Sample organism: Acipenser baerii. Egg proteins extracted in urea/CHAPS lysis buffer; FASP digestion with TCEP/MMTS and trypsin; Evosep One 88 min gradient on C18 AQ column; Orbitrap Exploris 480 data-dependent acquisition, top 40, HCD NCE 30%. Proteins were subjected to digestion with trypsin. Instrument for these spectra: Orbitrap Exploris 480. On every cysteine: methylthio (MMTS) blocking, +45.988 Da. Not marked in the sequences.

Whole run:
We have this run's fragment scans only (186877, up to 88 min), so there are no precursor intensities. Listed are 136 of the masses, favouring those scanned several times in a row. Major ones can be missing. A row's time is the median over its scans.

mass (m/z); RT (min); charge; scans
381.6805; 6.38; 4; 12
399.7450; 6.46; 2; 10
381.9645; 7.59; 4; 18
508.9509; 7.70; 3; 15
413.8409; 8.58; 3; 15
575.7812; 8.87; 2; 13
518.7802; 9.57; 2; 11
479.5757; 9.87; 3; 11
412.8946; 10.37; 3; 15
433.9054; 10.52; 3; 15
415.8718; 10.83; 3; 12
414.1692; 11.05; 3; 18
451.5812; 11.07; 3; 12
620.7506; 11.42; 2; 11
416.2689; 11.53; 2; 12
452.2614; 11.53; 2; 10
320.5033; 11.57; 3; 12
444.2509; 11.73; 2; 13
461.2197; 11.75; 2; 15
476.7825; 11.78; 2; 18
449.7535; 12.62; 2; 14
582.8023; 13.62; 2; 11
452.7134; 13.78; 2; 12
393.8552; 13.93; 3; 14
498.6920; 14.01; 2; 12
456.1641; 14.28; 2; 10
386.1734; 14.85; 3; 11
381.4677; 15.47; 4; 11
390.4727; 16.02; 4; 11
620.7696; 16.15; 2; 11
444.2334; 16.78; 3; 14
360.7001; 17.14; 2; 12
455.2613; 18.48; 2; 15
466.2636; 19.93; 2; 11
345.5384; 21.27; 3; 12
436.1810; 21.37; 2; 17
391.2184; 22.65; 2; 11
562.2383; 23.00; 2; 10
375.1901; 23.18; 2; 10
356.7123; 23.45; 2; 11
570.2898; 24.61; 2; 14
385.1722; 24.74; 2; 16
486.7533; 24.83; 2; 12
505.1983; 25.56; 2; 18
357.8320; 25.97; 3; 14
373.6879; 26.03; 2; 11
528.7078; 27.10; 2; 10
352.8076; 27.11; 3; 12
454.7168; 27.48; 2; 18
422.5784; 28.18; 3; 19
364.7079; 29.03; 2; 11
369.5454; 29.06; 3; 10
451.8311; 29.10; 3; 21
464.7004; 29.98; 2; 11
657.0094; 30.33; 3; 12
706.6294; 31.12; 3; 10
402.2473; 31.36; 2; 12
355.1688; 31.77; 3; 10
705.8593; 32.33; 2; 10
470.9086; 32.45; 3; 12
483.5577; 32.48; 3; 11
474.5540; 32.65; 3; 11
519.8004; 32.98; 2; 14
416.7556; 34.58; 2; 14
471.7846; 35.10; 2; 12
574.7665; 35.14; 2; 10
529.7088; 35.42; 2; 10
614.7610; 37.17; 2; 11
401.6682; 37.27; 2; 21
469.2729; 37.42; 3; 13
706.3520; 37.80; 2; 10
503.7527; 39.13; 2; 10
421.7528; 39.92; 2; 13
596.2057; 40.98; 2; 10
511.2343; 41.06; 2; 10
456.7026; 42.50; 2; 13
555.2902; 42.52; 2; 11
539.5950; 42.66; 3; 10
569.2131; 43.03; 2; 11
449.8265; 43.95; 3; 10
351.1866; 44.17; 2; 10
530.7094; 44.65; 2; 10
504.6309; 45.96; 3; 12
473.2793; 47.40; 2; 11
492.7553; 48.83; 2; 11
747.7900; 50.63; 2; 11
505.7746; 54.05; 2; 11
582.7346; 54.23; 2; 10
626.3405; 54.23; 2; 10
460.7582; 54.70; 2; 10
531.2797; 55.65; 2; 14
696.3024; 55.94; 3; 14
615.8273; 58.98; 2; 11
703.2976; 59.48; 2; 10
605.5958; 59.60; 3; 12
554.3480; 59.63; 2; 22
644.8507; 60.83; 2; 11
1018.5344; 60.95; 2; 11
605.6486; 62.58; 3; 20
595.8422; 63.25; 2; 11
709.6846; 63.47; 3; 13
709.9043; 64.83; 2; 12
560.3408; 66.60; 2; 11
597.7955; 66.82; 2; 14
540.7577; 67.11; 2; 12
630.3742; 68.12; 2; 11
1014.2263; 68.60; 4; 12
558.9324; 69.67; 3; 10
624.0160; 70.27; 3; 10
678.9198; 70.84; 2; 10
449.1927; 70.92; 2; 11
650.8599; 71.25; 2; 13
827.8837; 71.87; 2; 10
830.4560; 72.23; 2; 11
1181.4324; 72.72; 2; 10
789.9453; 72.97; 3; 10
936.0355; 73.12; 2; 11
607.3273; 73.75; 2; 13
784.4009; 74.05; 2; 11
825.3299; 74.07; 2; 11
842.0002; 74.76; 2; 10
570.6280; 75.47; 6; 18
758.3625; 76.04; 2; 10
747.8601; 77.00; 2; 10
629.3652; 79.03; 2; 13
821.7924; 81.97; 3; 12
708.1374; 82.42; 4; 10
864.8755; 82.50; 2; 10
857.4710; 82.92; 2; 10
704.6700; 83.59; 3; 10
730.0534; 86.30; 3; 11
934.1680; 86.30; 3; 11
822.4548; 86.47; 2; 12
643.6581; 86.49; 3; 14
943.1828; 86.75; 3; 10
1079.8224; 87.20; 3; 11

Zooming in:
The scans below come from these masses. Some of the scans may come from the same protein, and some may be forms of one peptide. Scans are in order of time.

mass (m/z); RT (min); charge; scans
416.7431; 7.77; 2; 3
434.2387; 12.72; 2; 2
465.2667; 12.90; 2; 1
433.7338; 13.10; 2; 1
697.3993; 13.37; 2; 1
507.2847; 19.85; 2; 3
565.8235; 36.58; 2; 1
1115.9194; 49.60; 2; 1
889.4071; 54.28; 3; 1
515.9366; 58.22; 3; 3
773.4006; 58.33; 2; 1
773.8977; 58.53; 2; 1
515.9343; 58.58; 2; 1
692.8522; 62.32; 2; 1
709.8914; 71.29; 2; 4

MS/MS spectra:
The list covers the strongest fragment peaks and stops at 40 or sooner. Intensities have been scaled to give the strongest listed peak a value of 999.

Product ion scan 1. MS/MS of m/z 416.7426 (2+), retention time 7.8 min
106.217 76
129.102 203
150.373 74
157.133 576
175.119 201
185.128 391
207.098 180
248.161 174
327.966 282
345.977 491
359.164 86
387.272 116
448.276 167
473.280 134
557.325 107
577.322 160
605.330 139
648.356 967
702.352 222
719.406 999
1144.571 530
Peak assignments:
| m/z | ion |
|---|---|
| 129.102 | y1-H2O |
| 157.133 | a2 |
| 185.128 | b2 |
| 248.161 | y2 |
| 448.276 | y4 |
| 577.322 | y5 |
| 648.356 | y6 |
| 719.406 | y7 |
Call: LAAETVTK
Confidence in the match: 0.99

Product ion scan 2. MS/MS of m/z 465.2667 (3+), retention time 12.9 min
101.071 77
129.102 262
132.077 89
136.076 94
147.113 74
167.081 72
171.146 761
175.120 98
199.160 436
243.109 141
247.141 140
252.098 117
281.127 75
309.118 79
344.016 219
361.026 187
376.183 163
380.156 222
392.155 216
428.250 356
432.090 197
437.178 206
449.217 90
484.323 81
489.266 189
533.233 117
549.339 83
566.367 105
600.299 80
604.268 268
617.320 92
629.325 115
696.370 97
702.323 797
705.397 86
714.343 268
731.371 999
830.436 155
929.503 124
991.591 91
Peak assignments:
| m/z | ion |
|---|---|
| 129.102 | y1-H2O |
| 147.113 | y1 |
| 428.250 | y4 |
| 549.339 | b5-NH3 |
| 566.367 | b5 |
| 629.325 | y6 |
Call: KPLLNPTSNPPSK at M+1
Confidence in the match: 0.85
Runners-up: other, 0.15

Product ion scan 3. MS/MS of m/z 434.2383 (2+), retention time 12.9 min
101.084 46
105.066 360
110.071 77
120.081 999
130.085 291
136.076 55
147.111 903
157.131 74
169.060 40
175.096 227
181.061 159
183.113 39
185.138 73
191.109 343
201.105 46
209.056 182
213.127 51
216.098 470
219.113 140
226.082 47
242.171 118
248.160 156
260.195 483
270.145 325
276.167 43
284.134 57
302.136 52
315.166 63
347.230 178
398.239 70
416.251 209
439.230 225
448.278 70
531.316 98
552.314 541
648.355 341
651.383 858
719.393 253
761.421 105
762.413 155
Peak assignments:
| m/z | ion |
|---|---|
| 120.081 | immonium F |
| 130.085 | y1-NH3 |
| 147.111 | y1 |
| 201.105 | b2-H2O |
| 219.113 | b2 |
| 248.160 | y2 |
| 302.136 | int AET |
| 347.230 | y3 |
| 448.278 | y4 |
| 648.355 | y6 |
| 719.393 | y7 |
Call: FAAETVTK at M+1
Confidence in the match: 0.99

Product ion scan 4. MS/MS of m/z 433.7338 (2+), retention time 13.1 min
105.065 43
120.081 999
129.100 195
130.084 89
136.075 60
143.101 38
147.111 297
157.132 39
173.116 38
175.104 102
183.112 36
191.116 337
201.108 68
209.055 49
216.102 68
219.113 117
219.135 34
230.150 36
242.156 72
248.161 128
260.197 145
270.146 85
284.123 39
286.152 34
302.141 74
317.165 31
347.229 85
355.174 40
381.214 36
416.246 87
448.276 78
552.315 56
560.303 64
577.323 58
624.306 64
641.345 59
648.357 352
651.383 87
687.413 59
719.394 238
Peak assignments:
| m/z | ion |
|---|---|
| 120.081 | immonium F |
| 130.084 | y1-NH3 |
| 147.111 | y1 |
| 191.116 | a2 |
| 219.113 | b2 |
| 230.150 | y2-H2O |
| 248.161 | y2 |
| 347.229 | y3 |
| 448.276 | y4 |
| 577.323 | y5 |
| 648.357 | y6 |
| 719.394 | y7 |
Call: FAAETVTK
Confidence in the match: 0.99

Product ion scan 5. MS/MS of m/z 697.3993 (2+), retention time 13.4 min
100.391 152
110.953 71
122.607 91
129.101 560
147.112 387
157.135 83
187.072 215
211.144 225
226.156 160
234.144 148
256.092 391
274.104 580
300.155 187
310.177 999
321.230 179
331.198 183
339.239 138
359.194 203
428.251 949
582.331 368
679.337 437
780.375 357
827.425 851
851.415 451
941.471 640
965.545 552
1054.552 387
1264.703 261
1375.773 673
Peak assignments:
| m/z | ion |
|---|---|
| 129.101 | y1-H2O |
| 147.112 | y1 |
| 211.144 | int PL |
| 226.156 | b2 |
| 234.144 | y2 |
| 321.230 | b3-H2O |
| 331.198 | y3 |
| 339.239 | b3 |
| 428.251 | y4 |
| 827.425 | y8 |
| 941.471 | y9 |
| 965.545 | b9 |
| 1054.552 | y10 |
| 1264.703 | y12 |
Call: KPLLNPTSNPPSK at M+1
Confidence in the match: 0.99

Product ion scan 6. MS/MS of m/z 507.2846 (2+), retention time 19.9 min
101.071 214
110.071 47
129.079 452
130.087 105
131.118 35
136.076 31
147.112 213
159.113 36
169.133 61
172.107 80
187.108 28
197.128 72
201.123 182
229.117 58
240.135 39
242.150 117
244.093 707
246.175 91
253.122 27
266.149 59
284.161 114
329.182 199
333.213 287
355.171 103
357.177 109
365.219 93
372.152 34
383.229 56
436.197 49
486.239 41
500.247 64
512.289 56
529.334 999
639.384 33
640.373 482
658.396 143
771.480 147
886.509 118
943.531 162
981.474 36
Peak assignments:
| m/z | ion |
|---|---|
| 101.071 | a2 |
| 130.087 | y1-NH3 |
| 147.112 | y1 |
| 159.113 | int VS-CO |
| 169.133 | int PV-CO |
| 187.108 | int VS |
| 197.128 | int PV |
| 201.123 | int DL-CO |
| 229.117 | int DL |
| 242.150 | int LQ |
| 244.093 | b3 |
| 266.149 | int PVS-H2O |
| 284.161 | int PVS |
| 329.182 | a4 |
| 333.213 | y3 |
| 357.177 | b4 |
| 383.229 | int PVSV |
| 529.334 | y5 |
| 639.384 | y6-H2O |
| 640.373 | y6-NH3 |
Call: AGDLQPVSVK
Confidence in the match: 0.95

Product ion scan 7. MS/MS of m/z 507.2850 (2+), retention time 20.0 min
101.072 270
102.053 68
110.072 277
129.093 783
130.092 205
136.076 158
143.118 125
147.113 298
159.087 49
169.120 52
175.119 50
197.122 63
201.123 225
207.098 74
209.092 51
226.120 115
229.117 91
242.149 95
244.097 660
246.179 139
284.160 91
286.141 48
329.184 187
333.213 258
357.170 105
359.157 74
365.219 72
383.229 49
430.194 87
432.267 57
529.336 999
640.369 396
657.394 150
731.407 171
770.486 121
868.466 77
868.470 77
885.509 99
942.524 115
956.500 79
Same precursor as scan 6 and at about the same time. The peaks in common include that scan's b3, b4, y1, y3 and y5.
Peak assignments:
| m/z | ion |
|---|---|
| 101.072 | a2 |
| 147.113 | y1 |
| 201.123 | int DL-CO |
| 226.120 | int QP |
| 229.117 | int DL |
| 242.149 | int LQ |
| 244.097 | b3 |
| 246.179 | y2 |
| 284.160 | int PVS |
| 286.141 | int GDL |
| 329.184 | a4 |
| 333.213 | y3 |
| 357.170 | b4 |
| 383.229 | int PVSV |
| 529.336 | y5 |
| 640.369 | y6-NH3 |
| 657.394 | y6 |
| 770.486 | y7 |
| 868.470 | y8-NH3 |
| 885.509 | y8 |
| 942.524 | y9 |
Call: AGDLQPVSVK
Confidence in the match: 0.99

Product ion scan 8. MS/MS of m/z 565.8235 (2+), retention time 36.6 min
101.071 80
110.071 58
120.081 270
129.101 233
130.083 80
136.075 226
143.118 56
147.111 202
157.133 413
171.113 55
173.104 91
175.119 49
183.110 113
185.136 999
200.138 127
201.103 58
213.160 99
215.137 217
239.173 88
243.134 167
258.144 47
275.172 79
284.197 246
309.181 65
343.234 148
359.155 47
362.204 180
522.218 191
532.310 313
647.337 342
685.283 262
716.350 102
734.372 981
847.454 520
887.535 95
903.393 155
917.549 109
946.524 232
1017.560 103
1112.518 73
Peak assignments:
| m/z | ion |
|---|---|
| 101.071 | immonium Q |
| 129.101 | y1-H2O |
| 143.118 | int AV-CO |
| 147.111 | y1 |
| 157.133 | a2 |
| 171.113 | int AV |
| 213.160 | int VL |
| 258.144 | y2-NH3 |
| 275.172 | y2 |
| 284.197 | b3 |
| 362.204 | y3 |
| 532.310 | y5 |
| 647.337 | y6 |
| 734.372 | y7 |
| 847.454 | y8 |
| 946.524 | y9 |
| 1017.560 | y10 |
Call: LAVLSN[+0.9840]GLSQK
Confidence in the match: 0.99

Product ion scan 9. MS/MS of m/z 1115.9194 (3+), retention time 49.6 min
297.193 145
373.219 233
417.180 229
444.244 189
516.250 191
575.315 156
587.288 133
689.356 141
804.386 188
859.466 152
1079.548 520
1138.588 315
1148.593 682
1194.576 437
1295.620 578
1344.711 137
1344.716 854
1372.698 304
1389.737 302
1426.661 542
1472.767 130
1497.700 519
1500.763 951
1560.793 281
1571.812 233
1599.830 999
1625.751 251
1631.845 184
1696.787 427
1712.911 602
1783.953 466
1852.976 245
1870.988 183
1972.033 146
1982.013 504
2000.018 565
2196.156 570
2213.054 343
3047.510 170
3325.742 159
Peak assignments:
| m/z | ion |
|---|---|
| 297.193 | b3 |
| 1138.588 | b11 |
| 1148.593 | y10 |
| 1344.711 | a13 |
| 1344.716 | y12 |
| 1372.698 | b13 |
| 1472.767 | a14 |
| 1500.763 | b14 |
| 1560.793 | y14 |
| 1599.830 | b15 |
| 1631.845 | y15 |
| 1712.911 | b16 |
| 1783.953 | b17 |
| 1852.976 | b18-H2O |
| 1870.988 | b18 |
| 1972.033 | y18 |
| 1982.013 | b19-H2O |
| 2000.018 | b19 |
| 2196.156 | b21 |
| 3047.510 | y28 |
Call: KPAPMPSLTSQPHQVLASEPVPYSDIQQVAK at M+2
Confidence in the match: 0.90

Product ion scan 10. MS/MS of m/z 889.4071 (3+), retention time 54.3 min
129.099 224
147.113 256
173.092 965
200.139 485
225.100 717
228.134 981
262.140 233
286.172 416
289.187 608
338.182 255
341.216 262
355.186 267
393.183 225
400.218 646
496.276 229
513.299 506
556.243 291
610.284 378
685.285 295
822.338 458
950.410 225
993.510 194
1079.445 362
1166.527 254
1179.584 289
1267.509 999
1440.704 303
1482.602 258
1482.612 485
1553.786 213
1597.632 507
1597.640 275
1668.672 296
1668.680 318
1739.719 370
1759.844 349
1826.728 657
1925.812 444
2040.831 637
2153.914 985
Peak assignments:
| m/z | ion |
|---|---|
| 147.113 | y1 |
| 173.092 | b2 |
| 200.139 | int LN-CO |
| 228.134 | int LN |
| 262.140 | y2 |
| 286.172 | b3 |
| 341.216 | int LNI |
| 393.183 | y3 |
| 400.218 | b4 |
| 496.276 | b5-NH3 |
| 513.299 | b5 |
| 556.243 | y4 |
| 685.285 | y5 |
| 822.338 | y6 |
| 950.410 | y7 |
| 1079.445 | y8 |
| 1267.509 | y10 |
| 1482.602 | y12 |
| 1597.632 | y13 |
| 1668.672 | y14 |
| 1739.719 | y15 |
| 1826.728 | y16 |
| 1925.812 | y17 |
| 2040.831 | y18 |
| 2153.914 | y19 |
Call: TALNIIDVSAADSQGMEQHEYMDK
Confidence in the match: 0.99

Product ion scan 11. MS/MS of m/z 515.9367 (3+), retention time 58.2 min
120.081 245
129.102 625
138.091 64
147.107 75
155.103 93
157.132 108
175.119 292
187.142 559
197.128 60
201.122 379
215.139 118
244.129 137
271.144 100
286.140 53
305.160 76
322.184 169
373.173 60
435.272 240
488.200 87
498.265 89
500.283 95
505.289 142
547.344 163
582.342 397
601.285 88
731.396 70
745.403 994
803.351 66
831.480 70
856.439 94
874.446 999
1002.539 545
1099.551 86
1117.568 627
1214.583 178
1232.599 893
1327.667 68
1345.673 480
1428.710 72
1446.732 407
Peak assignments:
| m/z | ion |
|---|---|
| 120.081 | immonium F |
| 175.119 | y1 |
| 197.128 | int TL-H2O |
| 201.122 | b2 |
| 215.139 | int TL |
| 244.129 | int DK |
| 305.160 | y2-NH3 |
| 322.184 | y2 |
| 373.173 | int DKE |
| 435.272 | y3 |
| 488.200 | int DDKE |
| 582.342 | y4 |
| 745.403 | y5 |
| 856.439 | y6-H2O |
| 874.446 | y6 |
| 1002.539 | y7 |
| 1099.551 | y8-H2O |
| 1117.568 | y8 |
| 1214.583 | y9-H2O |
| 1232.599 | y9 |
| 1327.667 | y10-H2O |
| 1345.673 | y10 |
| 1428.710 | y11-H2O |
| 1446.732 | y11 |
Call: VTLDDKEYFLFR
Confidence in the match: 0.99

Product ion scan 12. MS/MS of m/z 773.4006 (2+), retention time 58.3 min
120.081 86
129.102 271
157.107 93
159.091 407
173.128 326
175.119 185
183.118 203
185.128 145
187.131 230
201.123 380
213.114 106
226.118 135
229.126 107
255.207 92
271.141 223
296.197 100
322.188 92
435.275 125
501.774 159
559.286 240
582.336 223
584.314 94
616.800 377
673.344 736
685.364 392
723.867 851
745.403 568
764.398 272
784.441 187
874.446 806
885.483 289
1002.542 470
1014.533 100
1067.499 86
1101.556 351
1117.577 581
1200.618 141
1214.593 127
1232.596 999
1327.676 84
Same neutral mass as scan 11, in a different charge state and at about the same time. The peaks in common include that scan's y2, y3, y4, y5, y6, y7, y8 and y9.
Peak assignments:
| m/z | ion |
|---|---|
| 120.081 | immonium F |
| 157.107 | y1-H2O |
| 173.128 | a2 |
| 175.119 | y1 |
| 201.123 | b2 |
| 296.197 | b3-H2O |
| 322.188 | y2 |
| 435.275 | y3 |
| 501.774 | y7++ |
| 559.286 | y8++ |
| 582.336 | y4 |
| 616.800 | y9++ |
| 673.344 | y10++ |
| 723.867 | y11++ |
| 745.403 | y5 |
| 764.398 | p-H2O++ |
| 874.446 | y6 |
| 1002.542 | y7 |
| 1117.577 | y8 |
| 1214.593 | y9-H2O |
| 1232.596 | y9 |
| 1327.676 | y10-H2O |
Call: VTLDDKEYFLFR
Confidence in the match: 0.99

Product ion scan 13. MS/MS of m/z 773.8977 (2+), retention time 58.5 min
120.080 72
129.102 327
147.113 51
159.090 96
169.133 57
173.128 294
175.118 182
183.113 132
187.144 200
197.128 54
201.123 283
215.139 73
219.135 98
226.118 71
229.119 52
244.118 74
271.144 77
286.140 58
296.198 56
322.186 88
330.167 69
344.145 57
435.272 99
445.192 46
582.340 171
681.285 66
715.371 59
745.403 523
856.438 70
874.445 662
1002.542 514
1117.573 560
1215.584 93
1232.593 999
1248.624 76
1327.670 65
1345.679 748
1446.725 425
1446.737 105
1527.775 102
Peak assignments:
| m/z | ion |
|---|---|
| 120.080 | immonium F |
| 173.128 | a2 |
| 175.118 | y1 |
| 183.113 | b2-H2O |
| 187.144 | int TL-CO |
| 197.128 | int TL-H2O |
| 201.123 | b2 |
| 215.139 | int TL |
| 229.119 | int LD |
| 296.198 | b3-H2O |
| 322.186 | y2 |
| 330.167 | int TLD |
| 344.145 | int LDD |
| 435.272 | y3 |
| 445.192 | int TLDD |
| 582.340 | y4 |
| 745.403 | y5 |
| 856.438 | y6-H2O |
| 874.445 | y6 |
| 1002.542 | y7 |
| 1117.573 | y8 |
| 1232.593 | y9 |
| 1327.670 | y10-H2O |
| 1345.679 | y10 |
| 1446.725 | y11 |
Call: VTLDDKEYFLFR at M+1
Confidence in the match: 0.99

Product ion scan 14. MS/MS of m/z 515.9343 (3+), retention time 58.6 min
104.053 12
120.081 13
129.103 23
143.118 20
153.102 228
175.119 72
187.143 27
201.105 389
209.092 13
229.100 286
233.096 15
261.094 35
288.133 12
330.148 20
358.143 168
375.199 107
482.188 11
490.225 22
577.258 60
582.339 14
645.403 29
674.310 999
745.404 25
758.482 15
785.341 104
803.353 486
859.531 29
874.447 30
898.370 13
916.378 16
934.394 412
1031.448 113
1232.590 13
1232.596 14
Same neutral mass as scan 12, in a different charge state and at about the same time. Recurring here: that scan's y1, y4, y5, y6 and y9.
Peak assignments:
| m/z | ion |
|---|---|
| 120.081 | immonium F |
| 175.119 | y1 |
| 582.339 | y4 |
| 745.404 | y5 |
| 874.447 | y6 |
| 1232.596 | y9 |
Call: VTLDDKEYFLFR
Confidence in the match: 0.90

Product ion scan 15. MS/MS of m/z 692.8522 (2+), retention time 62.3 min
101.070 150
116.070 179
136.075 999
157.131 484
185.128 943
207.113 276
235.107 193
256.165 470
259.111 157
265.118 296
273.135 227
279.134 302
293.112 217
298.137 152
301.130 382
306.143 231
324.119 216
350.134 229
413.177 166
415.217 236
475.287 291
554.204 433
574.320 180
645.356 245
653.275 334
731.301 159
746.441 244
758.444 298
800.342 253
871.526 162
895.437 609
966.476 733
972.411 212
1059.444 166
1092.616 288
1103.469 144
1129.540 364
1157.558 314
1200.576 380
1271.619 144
Peak assignments:
| m/z | ion |
|---|---|
| 101.070 | immonium Q |
| 136.075 | immonium Y |
| 157.131 | a2 |
| 185.128 | b2 |
| 207.113 | int AY-CO |
| 235.107 | int AY |
| 256.165 | b3 |
| 306.143 | int AAY |
| 475.287 | y4 |
| 746.441 | y7 |
| 895.437 | y8 |
| 966.476 | y9 |
| 1129.540 | y10 |
| 1200.576 | y11 |
| 1271.619 | y12 |
Call: IAAYACSALSQIK
Confidence in the match: 0.99
Further peaks fit a co-eluting peptide: YEGYLLAGLQEK (2+, m/z 692.36): b2 293.112, b3 350.134, y5 574.320, y6 645.356, y7 758.444, y8 871.526

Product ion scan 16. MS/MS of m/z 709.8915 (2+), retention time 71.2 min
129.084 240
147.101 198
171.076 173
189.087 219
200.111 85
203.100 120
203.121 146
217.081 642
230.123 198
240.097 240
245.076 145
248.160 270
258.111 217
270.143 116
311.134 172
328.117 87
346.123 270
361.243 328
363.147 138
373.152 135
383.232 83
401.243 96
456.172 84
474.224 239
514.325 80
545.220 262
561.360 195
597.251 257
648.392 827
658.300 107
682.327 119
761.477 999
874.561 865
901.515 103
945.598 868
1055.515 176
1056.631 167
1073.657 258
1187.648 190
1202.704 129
Peak assignments:
| m/z | ion |
|---|---|
| 189.087 | a2 |
| 217.081 | b2 |
| 245.076 | int DE |
| 248.160 | y2 |
| 328.117 | b3-H2O |
| 346.123 | b3 |
| 361.243 | y3 |
| 401.243 | int LLSS |
| 456.172 | b4-H2O |
| 545.220 | b5 |
| 561.360 | y5 |
| 648.392 | y6 |
| 658.300 | b6 |
| 761.477 | y7 |
| 874.561 | y8 |
| 945.598 | y9 |
| 1056.631 | y10-NH3 |
| 1073.657 | y10 |
| 1202.704 | y11 |
Call: TDEQALLSSILTK
Confidence in the match: 0.99

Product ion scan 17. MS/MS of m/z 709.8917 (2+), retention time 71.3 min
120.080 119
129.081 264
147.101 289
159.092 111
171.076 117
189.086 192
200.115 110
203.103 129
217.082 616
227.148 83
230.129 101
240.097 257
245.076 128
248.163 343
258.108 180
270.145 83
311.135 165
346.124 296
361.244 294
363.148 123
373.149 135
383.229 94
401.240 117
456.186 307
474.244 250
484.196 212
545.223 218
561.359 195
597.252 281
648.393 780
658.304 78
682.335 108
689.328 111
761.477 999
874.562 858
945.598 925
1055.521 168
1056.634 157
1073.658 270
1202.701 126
The same precursor as scan 16 and at about the same time. Shared peaks include scan 16's y3, y5, y6, y7, y8, y9, y10 and y11.
Peak assignments:
| m/z | ion |
|---|---|
| 189.086 | a2 |
| 217.082 | b2 |
| 240.097 | int EQ-H2O |
| 245.076 | int DE |
| 248.163 | y2 |
| 258.108 | int EQ |
| 346.124 | b3 |
| 361.244 | y3 |
| 401.240 | int LLSS |
| 545.223 | b5 |
| 561.359 | y5 |
| 648.393 | y6 |
| 658.304 | b6 |
| 761.477 | y7 |
| 874.562 | y8 |
| 945.598 | y9 |
| 1056.634 | y10-NH3 |
| 1073.658 | y10 |
| 1202.701 | y11 |
Call: TDEQALLSSILTK
Confidence in the match: 0.99

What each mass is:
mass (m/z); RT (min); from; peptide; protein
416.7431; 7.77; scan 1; LAAETVTK; a variant or close relative of hspe1
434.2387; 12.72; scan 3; FAAETVTK at M+1; hspe1
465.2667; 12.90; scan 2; KPLLNPTSNPPSK at M+1; LAMTOR1
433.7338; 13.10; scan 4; FAAETVTK; hspe1
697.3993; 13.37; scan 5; KPLLNPTSNPPSK at M+1; LAMTOR1
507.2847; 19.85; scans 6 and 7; AGDLQPVSVK; hspe1
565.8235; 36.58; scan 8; LAVLSN[+0.9840]GLSQK; LAMTOR1
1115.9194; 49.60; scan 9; KPAPMPSLTSQPHQVLASEPVPYSDIQQVAK at M+2; a variant or close relative of LAMTOR1
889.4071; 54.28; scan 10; TALNIIDVSAADSQGMEQHEYMDK; LAMTOR1
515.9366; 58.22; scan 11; VTLDDKEYFLFR; hspe1
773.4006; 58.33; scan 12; VTLDDKEYFLFR; hspe1
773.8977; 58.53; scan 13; VTLDDKEYFLFR at M+1; hspe1
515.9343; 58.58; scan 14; VTLDDKEYFLFR; hspe1
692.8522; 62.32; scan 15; IAAYACSALSQIK; LAMTOR1
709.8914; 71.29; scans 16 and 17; TDEQALLSSILTK; LAMTOR1

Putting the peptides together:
- Scans 1, 3, 4, 6, 7, 11, 12, 13 and 14: 4 peptides of 10 kDa heat shock protein, mitochondrial (hspe1, A0A3G2LMS6, Acipenser oxyrinchus) or of its close relatives.
- Scans 2, 5, 8, 9, 10, 15, 16 and 17: 6 peptides of Ragulator complex protein LAMTOR1 (LAMTOR1, A0AAD8CGR5, Acipenser oxyrinchus) or of its close relatives.